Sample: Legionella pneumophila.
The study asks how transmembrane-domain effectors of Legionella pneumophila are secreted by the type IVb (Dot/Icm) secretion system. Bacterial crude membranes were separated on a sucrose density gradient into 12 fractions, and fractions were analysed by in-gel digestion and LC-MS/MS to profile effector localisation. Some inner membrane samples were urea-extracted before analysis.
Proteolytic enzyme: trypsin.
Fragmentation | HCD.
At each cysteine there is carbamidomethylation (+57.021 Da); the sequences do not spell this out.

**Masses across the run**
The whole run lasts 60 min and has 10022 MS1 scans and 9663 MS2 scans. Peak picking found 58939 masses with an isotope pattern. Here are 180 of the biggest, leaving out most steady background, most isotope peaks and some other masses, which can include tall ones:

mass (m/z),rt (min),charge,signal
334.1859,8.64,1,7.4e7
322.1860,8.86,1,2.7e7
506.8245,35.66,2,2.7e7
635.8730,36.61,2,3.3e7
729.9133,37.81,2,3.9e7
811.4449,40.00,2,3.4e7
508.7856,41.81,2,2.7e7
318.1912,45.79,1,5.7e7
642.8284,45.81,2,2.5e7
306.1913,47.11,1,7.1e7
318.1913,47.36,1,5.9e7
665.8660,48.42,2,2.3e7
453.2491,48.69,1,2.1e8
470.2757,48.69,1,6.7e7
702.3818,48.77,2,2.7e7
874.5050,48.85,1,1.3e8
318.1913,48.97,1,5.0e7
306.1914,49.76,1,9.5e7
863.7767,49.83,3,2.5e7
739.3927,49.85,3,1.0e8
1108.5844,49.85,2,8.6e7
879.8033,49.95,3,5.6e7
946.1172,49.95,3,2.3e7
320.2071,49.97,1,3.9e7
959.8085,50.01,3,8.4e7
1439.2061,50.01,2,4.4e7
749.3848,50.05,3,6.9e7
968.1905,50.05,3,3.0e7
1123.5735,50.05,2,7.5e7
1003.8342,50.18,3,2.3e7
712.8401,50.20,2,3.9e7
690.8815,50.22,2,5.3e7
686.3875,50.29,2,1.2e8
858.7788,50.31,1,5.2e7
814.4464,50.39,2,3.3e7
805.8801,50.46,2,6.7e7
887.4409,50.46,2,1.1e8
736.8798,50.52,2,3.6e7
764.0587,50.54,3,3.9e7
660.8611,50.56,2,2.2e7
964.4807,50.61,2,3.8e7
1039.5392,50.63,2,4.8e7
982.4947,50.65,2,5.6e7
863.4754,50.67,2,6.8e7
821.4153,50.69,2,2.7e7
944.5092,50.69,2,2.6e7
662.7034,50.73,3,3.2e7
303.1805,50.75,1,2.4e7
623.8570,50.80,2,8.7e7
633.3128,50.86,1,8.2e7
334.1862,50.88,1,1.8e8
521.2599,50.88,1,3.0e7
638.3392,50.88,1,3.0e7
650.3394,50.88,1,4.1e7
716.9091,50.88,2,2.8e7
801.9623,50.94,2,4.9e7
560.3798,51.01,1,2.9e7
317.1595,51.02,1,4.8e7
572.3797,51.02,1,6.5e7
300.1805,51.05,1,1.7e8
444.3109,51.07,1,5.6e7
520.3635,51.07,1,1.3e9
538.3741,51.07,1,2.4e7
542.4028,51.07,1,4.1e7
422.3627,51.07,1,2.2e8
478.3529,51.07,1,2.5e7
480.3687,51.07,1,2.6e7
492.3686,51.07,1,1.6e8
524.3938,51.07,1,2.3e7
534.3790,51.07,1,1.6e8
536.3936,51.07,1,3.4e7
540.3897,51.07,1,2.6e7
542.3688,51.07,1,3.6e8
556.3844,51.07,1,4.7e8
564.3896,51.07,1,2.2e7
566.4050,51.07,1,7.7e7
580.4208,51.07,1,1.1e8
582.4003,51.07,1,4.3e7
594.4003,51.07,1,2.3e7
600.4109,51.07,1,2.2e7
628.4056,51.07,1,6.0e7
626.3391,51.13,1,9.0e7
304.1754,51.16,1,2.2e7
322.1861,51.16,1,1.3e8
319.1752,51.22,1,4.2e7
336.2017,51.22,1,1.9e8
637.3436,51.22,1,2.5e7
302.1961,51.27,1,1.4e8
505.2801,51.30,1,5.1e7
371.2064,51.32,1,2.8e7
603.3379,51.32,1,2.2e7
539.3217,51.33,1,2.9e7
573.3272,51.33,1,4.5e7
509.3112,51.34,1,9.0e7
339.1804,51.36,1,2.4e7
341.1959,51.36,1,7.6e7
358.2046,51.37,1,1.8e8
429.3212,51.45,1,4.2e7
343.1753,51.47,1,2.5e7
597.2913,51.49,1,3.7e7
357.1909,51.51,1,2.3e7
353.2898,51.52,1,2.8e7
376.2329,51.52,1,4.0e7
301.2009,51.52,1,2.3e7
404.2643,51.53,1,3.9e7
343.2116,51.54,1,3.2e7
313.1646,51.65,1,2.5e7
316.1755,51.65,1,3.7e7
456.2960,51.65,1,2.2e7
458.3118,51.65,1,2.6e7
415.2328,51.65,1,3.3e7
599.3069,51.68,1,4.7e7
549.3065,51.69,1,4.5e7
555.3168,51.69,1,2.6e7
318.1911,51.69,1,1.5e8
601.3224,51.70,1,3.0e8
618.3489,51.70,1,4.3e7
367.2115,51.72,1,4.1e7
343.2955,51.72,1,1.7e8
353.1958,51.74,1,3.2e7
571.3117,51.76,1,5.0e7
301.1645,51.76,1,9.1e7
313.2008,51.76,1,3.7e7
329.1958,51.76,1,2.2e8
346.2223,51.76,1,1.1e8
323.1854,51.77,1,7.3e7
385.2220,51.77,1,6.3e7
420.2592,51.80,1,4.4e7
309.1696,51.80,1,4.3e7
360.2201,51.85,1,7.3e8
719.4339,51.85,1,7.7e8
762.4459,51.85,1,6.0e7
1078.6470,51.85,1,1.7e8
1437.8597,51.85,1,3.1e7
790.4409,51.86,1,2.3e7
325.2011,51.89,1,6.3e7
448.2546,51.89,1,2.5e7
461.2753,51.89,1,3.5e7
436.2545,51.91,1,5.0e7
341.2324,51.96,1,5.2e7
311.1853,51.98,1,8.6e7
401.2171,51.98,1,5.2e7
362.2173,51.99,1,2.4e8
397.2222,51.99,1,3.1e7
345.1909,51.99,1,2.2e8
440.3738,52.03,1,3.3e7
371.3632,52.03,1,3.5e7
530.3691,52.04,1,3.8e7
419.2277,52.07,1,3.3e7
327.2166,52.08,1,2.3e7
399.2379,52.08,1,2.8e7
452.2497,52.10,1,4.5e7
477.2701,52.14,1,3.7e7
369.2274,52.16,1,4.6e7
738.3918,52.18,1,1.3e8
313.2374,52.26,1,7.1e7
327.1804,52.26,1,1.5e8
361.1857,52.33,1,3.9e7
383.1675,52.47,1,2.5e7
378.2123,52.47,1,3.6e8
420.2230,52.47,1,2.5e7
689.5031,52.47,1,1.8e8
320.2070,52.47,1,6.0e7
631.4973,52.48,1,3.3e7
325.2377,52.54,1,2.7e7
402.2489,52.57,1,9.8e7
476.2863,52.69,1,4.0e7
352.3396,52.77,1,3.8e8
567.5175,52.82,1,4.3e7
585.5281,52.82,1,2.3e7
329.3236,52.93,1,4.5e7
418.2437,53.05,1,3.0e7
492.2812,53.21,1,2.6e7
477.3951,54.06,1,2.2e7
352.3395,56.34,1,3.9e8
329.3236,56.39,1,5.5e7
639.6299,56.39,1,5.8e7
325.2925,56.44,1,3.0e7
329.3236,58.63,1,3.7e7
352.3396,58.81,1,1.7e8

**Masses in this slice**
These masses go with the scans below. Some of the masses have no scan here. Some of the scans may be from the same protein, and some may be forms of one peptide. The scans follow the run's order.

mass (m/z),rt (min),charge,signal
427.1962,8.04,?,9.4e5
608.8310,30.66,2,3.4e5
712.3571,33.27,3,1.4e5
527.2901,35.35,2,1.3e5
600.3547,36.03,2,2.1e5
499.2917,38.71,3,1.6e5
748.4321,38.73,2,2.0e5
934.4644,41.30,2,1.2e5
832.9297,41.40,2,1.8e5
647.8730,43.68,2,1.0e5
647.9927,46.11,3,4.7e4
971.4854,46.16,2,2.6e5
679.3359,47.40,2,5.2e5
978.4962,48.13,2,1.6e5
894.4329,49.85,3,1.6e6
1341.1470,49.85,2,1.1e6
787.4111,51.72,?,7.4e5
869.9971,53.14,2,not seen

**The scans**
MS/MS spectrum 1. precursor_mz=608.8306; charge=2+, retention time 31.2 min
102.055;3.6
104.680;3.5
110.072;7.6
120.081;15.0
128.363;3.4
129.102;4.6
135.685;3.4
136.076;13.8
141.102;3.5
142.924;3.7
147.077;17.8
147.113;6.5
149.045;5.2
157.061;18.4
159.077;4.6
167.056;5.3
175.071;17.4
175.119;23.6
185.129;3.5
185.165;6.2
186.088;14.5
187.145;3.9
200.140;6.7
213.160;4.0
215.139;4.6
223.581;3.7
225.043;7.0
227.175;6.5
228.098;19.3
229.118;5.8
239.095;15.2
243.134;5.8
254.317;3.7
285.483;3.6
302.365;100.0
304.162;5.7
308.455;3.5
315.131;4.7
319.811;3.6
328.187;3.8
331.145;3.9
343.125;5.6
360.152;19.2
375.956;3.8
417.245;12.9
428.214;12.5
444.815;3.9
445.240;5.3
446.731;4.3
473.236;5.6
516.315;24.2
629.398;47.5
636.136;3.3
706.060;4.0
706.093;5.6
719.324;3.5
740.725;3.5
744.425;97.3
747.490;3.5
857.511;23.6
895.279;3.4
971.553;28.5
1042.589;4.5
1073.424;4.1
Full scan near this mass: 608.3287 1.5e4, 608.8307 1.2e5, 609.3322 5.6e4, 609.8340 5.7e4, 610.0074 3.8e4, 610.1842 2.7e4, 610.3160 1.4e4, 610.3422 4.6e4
Top hit: SSANIDLVIER (confidence 99%)
Protein: Adenosine monophosphate-protein hydrolase SidD (sidD, Q5ZSQ2)
Fragment matches:
| m/z | ion |
|---|---|
| 102.055 | imm. E |
| 147.077 | a2 |
| 157.061 | b2-H2O |
| 159.077 | internal-SA |
| 175.071 | b2 |
| 175.119 | y1 |
| 185.165 | internal-LV-CO |
| 186.088 | internal-AN |
| 213.160 | internal-LV |
| 215.139 | internal-IE-CO |
| 228.098 | b3-H2O |
| 229.118 | internal-ID |
| 243.134 | internal-IE |
| 304.162 | y2 |
| 328.187 | internal-DLV |
| 343.125 | b4-NH3 |
| 360.152 | b4 |
| 417.245 | y3 |
| 445.240 | a5 |
| 473.236 | b5 |
| 516.315 | y4 |
| 629.398 | y5 |
| 744.425 | y6 |
| 857.511 | y7 |
| 971.553 | y8 |
| 1042.589 | y9 |

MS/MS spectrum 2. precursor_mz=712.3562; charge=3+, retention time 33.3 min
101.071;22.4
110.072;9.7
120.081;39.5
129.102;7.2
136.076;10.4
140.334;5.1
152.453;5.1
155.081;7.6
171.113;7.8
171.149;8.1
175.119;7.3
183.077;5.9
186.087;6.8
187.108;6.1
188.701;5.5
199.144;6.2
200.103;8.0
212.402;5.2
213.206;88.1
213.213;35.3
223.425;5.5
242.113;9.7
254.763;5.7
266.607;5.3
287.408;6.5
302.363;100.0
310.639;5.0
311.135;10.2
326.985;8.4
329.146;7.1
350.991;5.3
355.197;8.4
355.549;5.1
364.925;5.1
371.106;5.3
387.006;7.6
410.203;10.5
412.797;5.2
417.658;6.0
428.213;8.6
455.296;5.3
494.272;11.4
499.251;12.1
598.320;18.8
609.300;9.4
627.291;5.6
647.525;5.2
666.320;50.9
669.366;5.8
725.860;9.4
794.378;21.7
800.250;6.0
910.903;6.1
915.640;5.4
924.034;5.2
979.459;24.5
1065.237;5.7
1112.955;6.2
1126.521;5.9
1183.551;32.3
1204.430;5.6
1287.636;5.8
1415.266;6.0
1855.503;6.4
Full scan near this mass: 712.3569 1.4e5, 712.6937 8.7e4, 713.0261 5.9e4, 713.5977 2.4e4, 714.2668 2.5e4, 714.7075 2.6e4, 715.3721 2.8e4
Top hit: EAQVAVSPGIGFGQQGDGYVR (confidence 99%)
Protein: Aminotransferase (JBK99_05850, A0A378KEY9)
Fragment matches:
| m/z | ion |
|---|---|
| 101.071 | imm. Q |
| 120.081 | imm. F |
| 136.076 | imm. Y |
| 175.119 | y1 |
| 183.077 | b2-H2O |
| 242.113 | internal-SPG |
| 311.135 | b3-H2O |
| 329.146 | b3 |
| 355.197 | internal-AVSP |
| 410.203 | b4-H2O |
| 428.213 | b4 |
| 494.272 | y4 |
| 499.251 | b5 |
| 598.320 | b6 |
| 609.300 | y5 |
| 666.320 | y6 |
| 725.860 | y14++ |
| 794.378 | y7 |
| 979.459 | y9 |
| 1126.521 | y10 |
| 1183.551 | y11 |

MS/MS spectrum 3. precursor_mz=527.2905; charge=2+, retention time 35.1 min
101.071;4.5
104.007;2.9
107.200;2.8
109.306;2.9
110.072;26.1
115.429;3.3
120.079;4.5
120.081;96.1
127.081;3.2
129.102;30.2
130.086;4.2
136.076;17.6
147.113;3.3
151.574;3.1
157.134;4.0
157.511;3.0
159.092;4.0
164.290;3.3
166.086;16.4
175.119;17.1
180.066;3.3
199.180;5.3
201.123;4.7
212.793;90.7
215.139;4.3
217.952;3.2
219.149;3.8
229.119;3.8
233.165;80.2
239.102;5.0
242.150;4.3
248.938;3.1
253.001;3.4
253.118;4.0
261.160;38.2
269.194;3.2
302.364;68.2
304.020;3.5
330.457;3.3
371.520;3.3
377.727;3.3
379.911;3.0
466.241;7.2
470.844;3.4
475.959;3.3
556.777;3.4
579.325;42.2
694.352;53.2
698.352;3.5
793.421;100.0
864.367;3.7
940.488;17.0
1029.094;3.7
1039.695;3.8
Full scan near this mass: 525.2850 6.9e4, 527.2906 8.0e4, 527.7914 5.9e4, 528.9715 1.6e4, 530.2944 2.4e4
Top hit: LFVDIQYR (confidence 99%)
Protein: Co-chaperone protein DjlA (djlA, Q9X772)
Fragment matches:
| m/z | ion |
|---|---|
| 101.071 | imm. Q |
| 120.081 | imm. F |
| 136.076 | imm. Y |
| 175.119 | y1 |
| 201.123 | internal-DI-CO |
| 229.119 | internal-DI |
| 233.165 | a2 |
| 242.150 | internal-IQ |
| 261.160 | b2 |
| 466.241 | y3 |
| 579.325 | y4 |
| 694.352 | y5 |
| 793.421 | y6 |
| 940.488 | y7 |

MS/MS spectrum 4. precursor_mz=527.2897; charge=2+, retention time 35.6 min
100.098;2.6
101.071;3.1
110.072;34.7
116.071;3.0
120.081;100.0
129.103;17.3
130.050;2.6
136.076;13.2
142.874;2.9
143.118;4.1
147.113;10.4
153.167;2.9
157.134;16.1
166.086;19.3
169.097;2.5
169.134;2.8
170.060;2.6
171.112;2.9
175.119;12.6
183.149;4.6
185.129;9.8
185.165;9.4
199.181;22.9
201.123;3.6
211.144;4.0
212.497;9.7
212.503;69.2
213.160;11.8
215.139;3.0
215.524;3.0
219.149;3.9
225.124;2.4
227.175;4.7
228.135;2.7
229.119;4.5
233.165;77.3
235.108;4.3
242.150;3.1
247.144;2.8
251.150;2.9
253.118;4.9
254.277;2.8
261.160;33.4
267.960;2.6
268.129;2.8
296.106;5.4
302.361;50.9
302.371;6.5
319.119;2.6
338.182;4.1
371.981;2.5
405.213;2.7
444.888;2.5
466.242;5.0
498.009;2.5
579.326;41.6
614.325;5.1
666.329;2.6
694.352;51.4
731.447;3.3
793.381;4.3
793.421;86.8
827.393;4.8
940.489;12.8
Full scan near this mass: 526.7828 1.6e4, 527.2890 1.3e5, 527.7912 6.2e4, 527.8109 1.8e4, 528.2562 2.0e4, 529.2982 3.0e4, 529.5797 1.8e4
The same precursor as scan 3. Shared peaks include that scan's b2, y1, y3, y4, y5, y6 and y7.
Top hit: LFVDIQYR (confidence 99%)
Protein: Co-chaperone protein DjlA (djlA, Q9X772)
Fragment matches:
| m/z | ion |
|---|---|
| 101.071 | imm. Q |
| 120.081 | imm. F |
| 136.076 | imm. Y |
| 175.119 | y1 |
| 201.123 | internal-DI-CO |
| 219.149 | internal-FV-CO |
| 229.119 | internal-DI |
| 233.165 | a2 |
| 242.150 | internal-IQ |
| 247.144 | internal-FV |
| 261.160 | b2 |
| 338.182 | y2 |
| 405.213 | internal-IQY |
| 466.242 | y3 |
| 579.326 | y4 |
| 694.352 | y5 |
| 793.421 | y6 |
| 940.489 | y7 |

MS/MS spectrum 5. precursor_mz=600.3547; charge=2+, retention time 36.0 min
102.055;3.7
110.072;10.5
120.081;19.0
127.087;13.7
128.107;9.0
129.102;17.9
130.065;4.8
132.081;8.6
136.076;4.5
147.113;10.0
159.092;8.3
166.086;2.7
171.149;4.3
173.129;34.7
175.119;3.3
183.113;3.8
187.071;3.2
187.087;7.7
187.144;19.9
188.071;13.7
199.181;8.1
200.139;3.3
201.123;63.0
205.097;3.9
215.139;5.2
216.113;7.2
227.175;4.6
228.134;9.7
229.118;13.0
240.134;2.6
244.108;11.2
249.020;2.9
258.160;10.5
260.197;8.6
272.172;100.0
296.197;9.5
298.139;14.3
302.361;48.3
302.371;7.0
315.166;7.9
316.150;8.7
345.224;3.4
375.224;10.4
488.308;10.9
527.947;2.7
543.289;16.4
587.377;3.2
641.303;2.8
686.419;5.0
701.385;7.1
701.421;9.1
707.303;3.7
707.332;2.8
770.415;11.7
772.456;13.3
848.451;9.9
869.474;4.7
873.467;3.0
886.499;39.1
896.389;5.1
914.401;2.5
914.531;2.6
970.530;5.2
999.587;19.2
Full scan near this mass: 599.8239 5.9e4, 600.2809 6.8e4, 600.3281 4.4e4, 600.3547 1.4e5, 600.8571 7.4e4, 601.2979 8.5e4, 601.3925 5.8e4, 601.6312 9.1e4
Top hit: VTINANVLDLK (confidence 99%)
Protein: Outer membrane protein (JBK99_12835, A0A378KCP8)
Fragment matches:
| m/z | ion |
|---|---|
| 129.102 | y1-H2O |
| 147.113 | y1 |
| 173.129 | a2 |
| 183.113 | b2-H2O |
| 201.123 | b2 |
| 260.197 | y2 |
| 296.197 | b3-H2O |
| 375.224 | y3 |
| 488.308 | y4 |
| 587.377 | y5 |
| 701.421 | y6 |
| 772.456 | y7 |
| 869.474 | y8-NH3 |
| 886.499 | y8 |
| 999.587 | y9 |

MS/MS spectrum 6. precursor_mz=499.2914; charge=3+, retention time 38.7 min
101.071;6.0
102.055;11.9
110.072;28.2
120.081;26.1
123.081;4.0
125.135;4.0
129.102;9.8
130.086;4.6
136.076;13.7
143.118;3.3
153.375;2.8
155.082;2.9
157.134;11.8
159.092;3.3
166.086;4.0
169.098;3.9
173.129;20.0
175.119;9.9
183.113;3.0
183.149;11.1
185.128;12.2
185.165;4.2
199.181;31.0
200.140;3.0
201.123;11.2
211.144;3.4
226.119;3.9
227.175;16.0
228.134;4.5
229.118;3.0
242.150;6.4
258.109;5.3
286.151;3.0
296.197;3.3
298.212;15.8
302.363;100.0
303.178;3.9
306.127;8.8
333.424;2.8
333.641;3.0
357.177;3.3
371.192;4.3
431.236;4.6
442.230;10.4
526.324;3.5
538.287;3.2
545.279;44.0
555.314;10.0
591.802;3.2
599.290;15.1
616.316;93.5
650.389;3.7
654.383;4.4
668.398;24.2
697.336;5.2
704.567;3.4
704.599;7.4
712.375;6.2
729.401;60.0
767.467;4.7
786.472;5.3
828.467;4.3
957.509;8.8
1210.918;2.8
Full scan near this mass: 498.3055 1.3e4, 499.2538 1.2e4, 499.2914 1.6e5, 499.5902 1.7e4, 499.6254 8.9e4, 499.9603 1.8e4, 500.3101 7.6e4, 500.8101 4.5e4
Top hit: ILALQEVIANQQR (confidence 99%)
Protein: Secreted endonuclease (JBJ86_02265, Q9S4T4)
Fragment matches:
| m/z | ion |
|---|---|
| 101.071 | imm. Q |
| 102.055 | imm. E |
| 157.134 | internal-LA-CO |
| 175.119 | y1 |
| 185.128 | internal-LA |
| 199.181 | a2 |
| 201.123 | internal-EV-CO |
| 227.175 | b2 |
| 229.118 | internal-EV |
| 242.150 | internal-LQ |
| 258.109 | internal-QE |
| 286.151 | y2-NH3 |
| 298.212 | b3 |
| 303.178 | y2 |
| 357.177 | internal-QEV |
| 371.192 | internal-LQE |
| 431.236 | y3 |
| 442.230 | internal-ALQE |
| 545.279 | y4 |
| 599.290 | y5-NH3 |
| 616.316 | y5 |
| 650.389 | b6-H2O |
| 668.398 | b6 |
| 712.375 | y6-NH3 |
| 729.401 | y6 |
| 767.467 | b7 |
| 828.467 | y7 |
| 957.509 | y8 |

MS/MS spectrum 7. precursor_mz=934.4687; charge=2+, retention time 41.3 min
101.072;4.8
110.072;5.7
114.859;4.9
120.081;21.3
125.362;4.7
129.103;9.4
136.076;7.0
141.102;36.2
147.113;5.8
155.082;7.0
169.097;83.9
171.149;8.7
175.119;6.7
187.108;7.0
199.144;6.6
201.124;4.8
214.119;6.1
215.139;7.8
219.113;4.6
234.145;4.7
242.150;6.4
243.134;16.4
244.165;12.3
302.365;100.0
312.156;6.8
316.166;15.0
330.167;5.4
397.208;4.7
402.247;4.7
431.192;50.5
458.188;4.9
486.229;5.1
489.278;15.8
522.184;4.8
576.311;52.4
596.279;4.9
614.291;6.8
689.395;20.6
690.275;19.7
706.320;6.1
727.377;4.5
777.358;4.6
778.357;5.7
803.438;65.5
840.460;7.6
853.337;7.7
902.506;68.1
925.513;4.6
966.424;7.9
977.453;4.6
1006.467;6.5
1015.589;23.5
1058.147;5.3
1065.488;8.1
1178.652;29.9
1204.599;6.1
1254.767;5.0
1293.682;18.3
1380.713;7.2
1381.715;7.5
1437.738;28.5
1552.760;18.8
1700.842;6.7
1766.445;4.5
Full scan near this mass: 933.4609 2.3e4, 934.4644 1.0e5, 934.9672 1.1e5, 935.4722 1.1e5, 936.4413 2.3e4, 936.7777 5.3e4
Top hit: PAFDGSDYIVNISSINR (confidence 99%)
Protein: UPF0422 protein lpg2959 (lpg2959, Q5ZRC3) (or a close relative)
Fragment matches:
| m/z | ion |
|---|---|
| 120.081 | imm. F |
| 136.076 | imm. Y |
| 141.102 | a2 |
| 169.097 | b2 |
| 175.119 | y1 |
| 201.124 | internal-IS |
| 214.119 | internal-VN |
| 219.113 | internal-AF |
| 316.166 | b3 |
| 402.247 | y3 |
| 431.192 | b4 |
| 489.278 | y4 |
| 576.311 | y5 |
| 689.395 | y6 |
| 690.275 | b7 |
| 803.438 | y7 |
| 853.337 | b8 |
| 902.506 | y8 |
| 966.424 | b9 |
| 1015.589 | y9 |
| 1065.488 | b10 |
| 1178.652 | y10 |
| 1293.682 | y11 |
| 1380.713 | y12 |
| 1381.715 | y12 isotope |
| 1437.738 | y13 |
| 1552.760 | y14 |

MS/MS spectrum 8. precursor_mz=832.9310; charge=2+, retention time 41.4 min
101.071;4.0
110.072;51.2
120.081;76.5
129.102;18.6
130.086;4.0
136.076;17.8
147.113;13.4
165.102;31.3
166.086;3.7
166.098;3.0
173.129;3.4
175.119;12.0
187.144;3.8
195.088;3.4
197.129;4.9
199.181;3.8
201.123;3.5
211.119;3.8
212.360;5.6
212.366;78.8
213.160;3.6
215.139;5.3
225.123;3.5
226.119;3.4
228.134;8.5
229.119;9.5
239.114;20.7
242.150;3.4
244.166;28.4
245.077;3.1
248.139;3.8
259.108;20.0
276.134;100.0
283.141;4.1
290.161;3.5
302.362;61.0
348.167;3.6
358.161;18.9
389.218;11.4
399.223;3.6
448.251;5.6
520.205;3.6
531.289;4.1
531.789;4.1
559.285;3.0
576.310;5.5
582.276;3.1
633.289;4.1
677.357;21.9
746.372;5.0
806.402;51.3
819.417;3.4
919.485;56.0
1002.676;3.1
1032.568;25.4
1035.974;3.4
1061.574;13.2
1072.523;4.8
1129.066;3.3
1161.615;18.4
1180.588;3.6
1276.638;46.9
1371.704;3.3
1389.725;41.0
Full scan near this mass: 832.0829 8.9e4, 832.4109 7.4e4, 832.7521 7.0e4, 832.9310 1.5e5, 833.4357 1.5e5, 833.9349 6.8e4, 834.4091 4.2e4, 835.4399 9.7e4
Top hit: FQIDELIETQSSVR (confidence 99%)
Protein: Lpg0081 family Dot/Icm T4SS effector (JBJ86_11830, A0AAN5T1D1)
Fragment matches:
| m/z | ion |
|---|---|
| 101.071 | imm. Q |
| 120.081 | imm. F |
| 175.119 | y1 |
| 201.123 | internal-ID-CO |
| 229.119 | internal-ID |
| 242.150 | internal-QI |
| 245.077 | internal-DE |
| 248.139 | a2 |
| 259.108 | b2-NH3 |
| 276.134 | b2 |
| 358.161 | internal-IDE |
| 389.218 | b3 |
| 448.251 | y4 |
| 559.285 | y5-NH3 |
| 576.310 | y5 |
| 633.289 | b5 |
| 677.357 | y6 |
| 746.372 | b6 |
| 806.402 | y7 |
| 919.485 | y8 |
| 1032.568 | y9 |
| 1072.523 | b9-NH3 |
| 1161.615 | y10 |
| 1276.638 | y11 |
| 1371.704 | y12-H2O |
| 1389.725 | y12 |

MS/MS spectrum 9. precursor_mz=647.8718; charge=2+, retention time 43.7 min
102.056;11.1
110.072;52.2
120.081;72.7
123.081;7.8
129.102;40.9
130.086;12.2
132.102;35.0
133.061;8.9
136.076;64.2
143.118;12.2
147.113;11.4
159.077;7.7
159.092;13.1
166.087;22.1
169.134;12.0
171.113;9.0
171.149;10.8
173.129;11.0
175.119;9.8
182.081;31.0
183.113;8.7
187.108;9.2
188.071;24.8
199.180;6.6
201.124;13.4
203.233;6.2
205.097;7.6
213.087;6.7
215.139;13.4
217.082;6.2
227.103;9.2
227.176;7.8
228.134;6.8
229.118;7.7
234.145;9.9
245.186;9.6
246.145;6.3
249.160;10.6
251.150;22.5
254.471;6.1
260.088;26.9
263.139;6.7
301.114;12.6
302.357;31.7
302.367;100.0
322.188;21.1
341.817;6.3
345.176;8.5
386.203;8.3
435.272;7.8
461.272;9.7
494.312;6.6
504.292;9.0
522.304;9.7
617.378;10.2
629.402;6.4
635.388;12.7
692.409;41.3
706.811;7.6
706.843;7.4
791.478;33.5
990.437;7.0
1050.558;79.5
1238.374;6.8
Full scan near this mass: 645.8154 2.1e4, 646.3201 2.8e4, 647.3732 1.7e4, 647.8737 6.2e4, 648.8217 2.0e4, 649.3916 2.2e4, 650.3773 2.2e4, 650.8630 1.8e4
Top hit: IHALSIGVSDGLL (confidence 99%)
Protein: Adenosine monophosphate-protein hydrolase SidD (sidD, Q5ZSQ2)
Fragment matches:
| m/z | ion |
|---|---|
| 110.072 | imm. H |
| 132.102 | y1 |
| 227.176 | y2-H2O |
| 245.186 | y2 |
| 251.150 | b2 |
| 260.088 | internal-SDG |
| 322.188 | b3 |
| 435.272 | b4 |
| 494.312 | a5 |
| 504.292 | b5-H2O |
| 522.304 | b5 |
| 617.378 | b6-H2O |
| 635.388 | b6 |
| 692.409 | b7 |
| 791.478 | b8 |
| 1050.558 | b11 |

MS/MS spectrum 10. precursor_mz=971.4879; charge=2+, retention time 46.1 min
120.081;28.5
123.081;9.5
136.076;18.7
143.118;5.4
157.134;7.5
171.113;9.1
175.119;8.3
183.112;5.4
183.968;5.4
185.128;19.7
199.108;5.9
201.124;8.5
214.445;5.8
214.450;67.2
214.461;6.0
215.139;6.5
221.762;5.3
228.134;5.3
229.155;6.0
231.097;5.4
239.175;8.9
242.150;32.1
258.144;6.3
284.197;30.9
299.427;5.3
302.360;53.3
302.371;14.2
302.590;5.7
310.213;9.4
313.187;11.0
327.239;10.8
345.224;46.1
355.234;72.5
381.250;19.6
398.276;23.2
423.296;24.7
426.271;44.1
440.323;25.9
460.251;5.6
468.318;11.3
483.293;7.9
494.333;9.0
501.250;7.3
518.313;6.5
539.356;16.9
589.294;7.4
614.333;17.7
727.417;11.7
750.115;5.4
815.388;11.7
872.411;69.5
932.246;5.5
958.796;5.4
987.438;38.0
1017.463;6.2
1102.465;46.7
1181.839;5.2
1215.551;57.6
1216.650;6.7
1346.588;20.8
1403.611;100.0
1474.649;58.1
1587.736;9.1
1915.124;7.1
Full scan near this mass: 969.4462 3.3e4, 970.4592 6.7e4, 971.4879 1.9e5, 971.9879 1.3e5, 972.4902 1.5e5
Top hit: LGIALAGMIDDGPEEDGLR (confidence 99%)
Protein: Outer membrane protein (JBK99_12835, A0A378KCP8)
Fragment matches:
| m/z | ion |
|---|---|
| 143.118 | a2 |
| 157.134 | internal-IA-CO |
| 171.113 | b2 |
| 175.119 | y1 |
| 185.128 | internal-IA |
| 242.150 | internal-GIA |
| 284.197 | b3 |
| 313.187 | internal-ALAG |
| 327.239 | a4 |
| 345.224 | y3 |
| 355.234 | b4 |
| 440.323 | a5 |
| 460.251 | y4 |
| 468.318 | b5 |
| 539.356 | b6 |
| 589.294 | y5 |
| 727.417 | b8 |
| 815.388 | y7 |
| 872.411 | y8 |
| 987.438 | y9 |
| 1102.465 | y10 |
| 1215.551 | y11 |
| 1346.588 | y12 |
| 1403.611 | y13 |
| 1474.649 | y14 |
| 1587.736 | y15 |

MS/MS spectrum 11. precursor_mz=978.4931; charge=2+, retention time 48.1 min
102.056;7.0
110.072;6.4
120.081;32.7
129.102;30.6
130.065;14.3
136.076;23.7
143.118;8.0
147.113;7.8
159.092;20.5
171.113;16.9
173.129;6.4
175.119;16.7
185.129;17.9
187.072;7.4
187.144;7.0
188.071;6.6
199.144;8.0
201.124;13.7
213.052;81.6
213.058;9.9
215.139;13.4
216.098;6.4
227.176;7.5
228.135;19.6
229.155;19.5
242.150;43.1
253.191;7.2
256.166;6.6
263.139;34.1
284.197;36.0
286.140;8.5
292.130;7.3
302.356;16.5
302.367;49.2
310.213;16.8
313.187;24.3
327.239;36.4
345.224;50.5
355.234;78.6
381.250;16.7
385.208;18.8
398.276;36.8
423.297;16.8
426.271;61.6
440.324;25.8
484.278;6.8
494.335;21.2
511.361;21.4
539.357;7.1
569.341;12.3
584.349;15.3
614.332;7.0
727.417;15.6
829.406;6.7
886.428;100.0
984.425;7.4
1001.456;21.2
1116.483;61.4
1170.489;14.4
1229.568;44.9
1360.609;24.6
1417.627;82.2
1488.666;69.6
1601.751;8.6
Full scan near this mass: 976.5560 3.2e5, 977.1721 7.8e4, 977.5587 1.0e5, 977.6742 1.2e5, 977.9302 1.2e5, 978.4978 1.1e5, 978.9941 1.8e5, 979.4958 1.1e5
Top hit: LGIALAGMIDDGPEE(me)DGLR (confidence 40%); alternatively LGIALAGMIDDGPE(me)EDGLR (confidence 40%); alternatively LGIALAGMIDDGPEED(me)GLR (confidence 5%)
The peaks do not settle the modification site.
Protein: Outer membrane protein (JBK99_12835, A0A378KCP8)
Fragment matches, taking the likeliest candidate:
| m/z | ion |
|---|---|
| 102.056 | imm. E |
| 143.118 | a2 |
| 171.113 | b2 |
| 175.119 | y1 |
| 185.129 | internal-IA |
| 242.150 | internal-GIA |
| 256.166 | internal-ALA |
| 284.197 | b3 |
| 286.140 | internal-DGL |
| 313.187 | internal-ALAG |
| 327.239 | a4 |
| 345.224 | y3 |
| 355.234 | b4 |
| 511.361 | a6 |
| 539.357 | b6 |
| 727.417 | b8 |
| 829.406 | y7 |
| 886.428 | y8 |
| 984.425 | y9-NH3 |
| 1001.456 | y9 |
| 1116.483 | y10 |
| 1229.568 | y11 |
| 1360.609 | y12 |
| 1417.627 | y13 |
| 1488.666 | y14 |
| 1601.751 | y15 |

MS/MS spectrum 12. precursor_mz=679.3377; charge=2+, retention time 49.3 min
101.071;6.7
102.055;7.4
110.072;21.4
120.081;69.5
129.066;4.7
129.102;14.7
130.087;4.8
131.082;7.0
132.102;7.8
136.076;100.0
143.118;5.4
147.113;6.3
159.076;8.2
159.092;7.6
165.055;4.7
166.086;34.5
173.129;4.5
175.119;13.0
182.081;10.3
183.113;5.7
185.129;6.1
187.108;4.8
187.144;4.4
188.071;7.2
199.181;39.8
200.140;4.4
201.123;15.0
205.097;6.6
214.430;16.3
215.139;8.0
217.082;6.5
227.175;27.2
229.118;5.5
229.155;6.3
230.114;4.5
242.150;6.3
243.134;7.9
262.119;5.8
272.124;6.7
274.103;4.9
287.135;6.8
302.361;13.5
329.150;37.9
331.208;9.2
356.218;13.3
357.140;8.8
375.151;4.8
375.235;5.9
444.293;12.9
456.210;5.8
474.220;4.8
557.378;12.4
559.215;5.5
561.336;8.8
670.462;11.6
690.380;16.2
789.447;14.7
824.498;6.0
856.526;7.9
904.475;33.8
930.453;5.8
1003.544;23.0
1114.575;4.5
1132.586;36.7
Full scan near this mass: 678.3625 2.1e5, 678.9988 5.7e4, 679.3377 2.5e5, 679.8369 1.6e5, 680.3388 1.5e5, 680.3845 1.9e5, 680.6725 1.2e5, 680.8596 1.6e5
Top hit: SADTVSAQIGVYF (confidence 99%)
Protein: UPF0422 protein lpg2959 (lpg2959, Q5ZRC3)
Fragment matches:
| m/z | ion |
|---|---|
| 101.071 | imm. Q |
| 120.081 | imm. F |
| 131.082 | a2 |
| 136.076 | imm. Y |
| 159.076 | b2 |
| 166.086 | y1 |
| 274.103 | b3 |
| 287.135 | internal-SAQ |
| 329.150 | y2 |
| 357.140 | b4-H2O |
| 375.151 | b4 |
| 456.210 | b5-H2O |
| 474.220 | b5 |
| 930.453 | b10 |

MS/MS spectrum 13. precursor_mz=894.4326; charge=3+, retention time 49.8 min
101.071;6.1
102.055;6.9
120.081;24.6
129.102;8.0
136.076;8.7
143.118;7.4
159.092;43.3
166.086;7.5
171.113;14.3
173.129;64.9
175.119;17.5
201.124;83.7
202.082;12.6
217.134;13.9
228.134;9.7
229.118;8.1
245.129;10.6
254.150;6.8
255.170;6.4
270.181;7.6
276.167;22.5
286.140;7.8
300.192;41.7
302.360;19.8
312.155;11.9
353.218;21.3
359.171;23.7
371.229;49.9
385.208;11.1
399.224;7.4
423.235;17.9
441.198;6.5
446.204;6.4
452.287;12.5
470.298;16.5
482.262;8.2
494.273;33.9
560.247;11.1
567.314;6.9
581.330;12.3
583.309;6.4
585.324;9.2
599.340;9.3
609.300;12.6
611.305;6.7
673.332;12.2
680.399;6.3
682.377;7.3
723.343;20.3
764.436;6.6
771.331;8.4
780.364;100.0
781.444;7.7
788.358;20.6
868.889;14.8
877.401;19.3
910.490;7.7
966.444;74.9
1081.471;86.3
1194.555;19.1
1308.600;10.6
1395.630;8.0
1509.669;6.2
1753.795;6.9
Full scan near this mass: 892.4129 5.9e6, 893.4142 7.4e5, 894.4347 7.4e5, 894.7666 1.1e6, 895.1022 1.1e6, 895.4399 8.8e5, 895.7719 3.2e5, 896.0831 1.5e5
Top hit: TVVAVDLTEPFNSNLDWGNDAFTR (confidence 99%)
Protein: Outer membrane protein (JBK99_12835, A0A378KCP8)
Fragment matches:
| m/z | ion |
|---|---|
| 102.055 | imm. E |
| 120.081 | imm. F |
| 143.118 | internal-VA-CO |
| 159.092 | imm. W |
| 171.113 | internal-VA |
| 173.129 | a2 |
| 175.119 | y1 |
| 201.124 | b2 |
| 202.082 | internal-NS |
| 217.134 | internal-PF-CO |
| 228.134 | internal-NL |
| 229.118 | internal-DL |
| 245.129 | internal-PF |
| 270.181 | internal-VVA |
| 276.167 | y2 |
| 286.140 | internal-AVD |
| 300.192 | b3 |
| 353.218 | b4-H2O |
| 359.171 | internal-PFN |
| 371.229 | b4 |
| 385.208 | internal-VAVD |
| 399.224 | internal-AVDL |
| 423.235 | y3 |
| 446.204 | internal-PFNS |
| 452.287 | b5-H2O |
| 470.298 | b5 |
| 494.273 | y4 |
| 560.247 | internal-PFNSN |
| 567.314 | b6-H2O |
| 585.324 | b6 |
| 609.300 | y5 |
| 673.332 | internal-PFNSNL |
| 680.399 | b7-H2O |
| 723.343 | y6 |
| 780.364 | y7 |
| 781.444 | b8-H2O |
| 868.889 | y15-NH3++ |
| 877.401 | y15++ |
| 910.490 | b9-H2O |
| 966.444 | y8 |
| 1081.471 | y9 |
| 1194.555 | y10 |
| 1308.600 | y11 |
| 1395.630 | y12 |
| 1509.669 | y13 |
| 1753.795 | y15 |

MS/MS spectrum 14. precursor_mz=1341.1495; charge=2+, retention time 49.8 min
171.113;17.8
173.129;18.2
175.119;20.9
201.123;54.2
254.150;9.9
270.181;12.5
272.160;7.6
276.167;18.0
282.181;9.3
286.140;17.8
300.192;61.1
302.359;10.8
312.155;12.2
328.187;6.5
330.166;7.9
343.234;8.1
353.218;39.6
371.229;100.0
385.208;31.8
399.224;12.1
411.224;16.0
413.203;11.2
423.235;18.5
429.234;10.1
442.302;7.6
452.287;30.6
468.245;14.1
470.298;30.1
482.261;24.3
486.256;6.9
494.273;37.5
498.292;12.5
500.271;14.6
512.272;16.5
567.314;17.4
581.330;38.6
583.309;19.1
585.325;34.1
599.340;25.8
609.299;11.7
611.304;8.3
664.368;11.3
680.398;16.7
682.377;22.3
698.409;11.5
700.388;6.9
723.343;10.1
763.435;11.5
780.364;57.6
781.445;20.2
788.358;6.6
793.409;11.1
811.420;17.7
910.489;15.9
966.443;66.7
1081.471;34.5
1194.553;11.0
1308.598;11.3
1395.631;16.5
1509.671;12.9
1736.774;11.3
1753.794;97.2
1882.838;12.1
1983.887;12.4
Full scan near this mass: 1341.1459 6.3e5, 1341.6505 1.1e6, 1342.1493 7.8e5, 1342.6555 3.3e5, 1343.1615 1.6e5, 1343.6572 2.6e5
The same neutral mass as scan 13, at another charge and at about the same time. Shared peaks include that scan's y7, y8, y9, y10, y11, y12, y13 and y15.
Top hit: TVVAVDLTEPFNSNLDWGNDAFTR (confidence 99%)
Protein: Outer membrane protein (JBK99_12835, A0A378KCP8)
Fragment matches:
| m/z | ion |
|---|---|
| 171.113 | internal-VA |
| 173.129 | a2 |
| 175.119 | y1 |
| 201.123 | b2 |
| 270.181 | internal-VVA |
| 276.167 | y2 |
| 282.181 | b3-H2O |
| 286.140 | internal-AVD |
| 300.192 | b3 |
| 312.155 | internal-DLT-H2O |
| 328.187 | internal-VDL |
| 330.166 | internal-DLT |
| 343.234 | a4 |
| 353.218 | b4-H2O |
| 371.229 | b4 |
| 385.208 | internal-VAVD |
| 399.224 | internal-AVDL |
| 423.235 | y3 |
| 429.234 | internal-VDLT |
| 442.302 | a5 |
| 452.287 | b5-H2O |
| 470.298 | b5 |
| 494.273 | y4 |
| 567.314 | b6-H2O |
| 585.325 | b6 |
| 609.299 | y5 |
| 680.398 | b7-H2O |
| 698.409 | b7 |
| 723.343 | y6 |
| 780.364 | y7 |
| 781.445 | b8-H2O |
| 910.489 | b9-H2O |
| 966.443 | y8 |
| 1081.471 | y9 |
| 1194.553 | y10 |
| 1308.598 | y11 |
| 1395.631 | y12 |
| 1509.671 | y13 |
| 1736.774 | y15-NH3 |
| 1753.794 | y15 |
| 1882.838 | y16 |
| 1983.887 | y17 |

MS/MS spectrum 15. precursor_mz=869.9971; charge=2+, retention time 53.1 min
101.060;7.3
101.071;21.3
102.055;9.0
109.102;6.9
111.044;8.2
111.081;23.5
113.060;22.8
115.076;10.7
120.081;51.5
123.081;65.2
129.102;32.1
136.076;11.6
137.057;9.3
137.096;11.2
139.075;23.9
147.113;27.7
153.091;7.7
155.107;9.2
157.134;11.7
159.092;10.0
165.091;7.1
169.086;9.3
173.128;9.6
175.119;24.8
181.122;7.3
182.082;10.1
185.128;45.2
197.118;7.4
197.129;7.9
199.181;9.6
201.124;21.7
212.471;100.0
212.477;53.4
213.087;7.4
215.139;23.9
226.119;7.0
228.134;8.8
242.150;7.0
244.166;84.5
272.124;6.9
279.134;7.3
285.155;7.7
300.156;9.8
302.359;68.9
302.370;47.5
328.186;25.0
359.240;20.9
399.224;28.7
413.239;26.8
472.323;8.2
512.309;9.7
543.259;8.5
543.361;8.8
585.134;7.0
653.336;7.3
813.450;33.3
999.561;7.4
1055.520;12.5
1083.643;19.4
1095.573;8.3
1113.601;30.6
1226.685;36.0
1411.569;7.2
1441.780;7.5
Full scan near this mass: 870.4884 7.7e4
Top hit: LAIDVLNNNEVAIALR isolated at M+1 (confidence 99%)
Protein: Uncharacterized protein (JBJ86_13620, A0AAN5PJ70)
Fragment matches:
| m/z | ion |
|---|---|
| 102.055 | imm. E |
| 157.134 | a2 |
| 175.119 | y1 |
| 185.128 | b2 |
| 359.240 | y3 |
| 413.239 | b4 |
| 472.323 | y4 |
| 512.309 | b5 |
| 543.361 | y5 |
| 999.561 | y9 |
| 1113.601 | y10 |
| 1226.685 | y11 |

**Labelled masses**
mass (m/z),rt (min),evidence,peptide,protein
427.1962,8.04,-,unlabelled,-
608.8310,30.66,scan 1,SSANIDLVIER,sidD
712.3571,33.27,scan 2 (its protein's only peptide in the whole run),EAQVAVSPGIGFGQQGDGYVR,Aminotransferase (A0A378KEY9) (rests on one peptide)
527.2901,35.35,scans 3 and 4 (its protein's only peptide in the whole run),LFVDIQYR,djlA (rests on one peptide)
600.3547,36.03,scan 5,VTINANVLDLK,Outer membrane protein (A0A378KCP8)
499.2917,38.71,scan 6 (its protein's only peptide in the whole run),ILALQEVIANQQR,Secreted endonuclease (Q9S4T4) (rests on one peptide)
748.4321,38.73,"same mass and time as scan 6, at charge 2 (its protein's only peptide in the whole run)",ILALQEVIANQQR,Secreted endonuclease (Q9S4T4) (rests on one peptide)
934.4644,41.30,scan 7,PAFDGSDYIVNISSINR,lpg2959 (or a close relative)
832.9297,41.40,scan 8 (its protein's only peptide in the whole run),FQIDELIETQSSVR,Lpg0081 family Dot/Icm T4SS effector (A0AAN5T1D1) (rests on one peptide)
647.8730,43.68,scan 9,IHALSIGVSDGLL,sidD
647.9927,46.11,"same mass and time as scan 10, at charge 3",LGIALAGMIDDGPEEDGLR,Outer membrane protein (A0A378KCP8)
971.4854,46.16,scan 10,LGIALAGMIDDGPEEDGLR,Outer membrane protein (A0A378KCP8)
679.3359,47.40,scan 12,SADTVSAQIGVYF,lpg2959
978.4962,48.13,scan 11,LGIALAGMIDDGPEE(me)DGLR (site uncertain),Outer membrane protein (A0A378KCP8)
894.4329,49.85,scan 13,TVVAVDLTEPFNSNLDWGNDAFTR,Outer membrane protein (A0A378KCP8)
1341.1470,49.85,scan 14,TVVAVDLTEPFNSNLDWGNDAFTR,Outer membrane protein (A0A378KCP8)
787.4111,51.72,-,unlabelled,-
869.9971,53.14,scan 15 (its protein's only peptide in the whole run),LAIDVLNNNEVAIALR isolated at M+1,Uncharacterized protein (A0AAN5PJ70) (rests on one peptide)

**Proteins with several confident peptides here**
- Scans 1 and 9: 2 peptides of Adenosine monophosphate-protein hydrolase SidD (sidD, Q5ZSQ2). These scans cover residues 224-234 and 346-358 of its 507 residues.
- Scans 5, 10, 11, 13 and 14: 3 peptides of Outer membrane protein (JBK99_12835, A0A378KCP8). These scans cover residues 94-117, 300-318 and 375-385 of its 390 residues.
- Scans 7 and 12: 2 peptides of UPF0422 protein lpg2959 (lpg2959, Q5ZRC3). These scans cover residues 136-152 and 518-530 of its 530 residues. 1 of the peptides could also come from a close relative.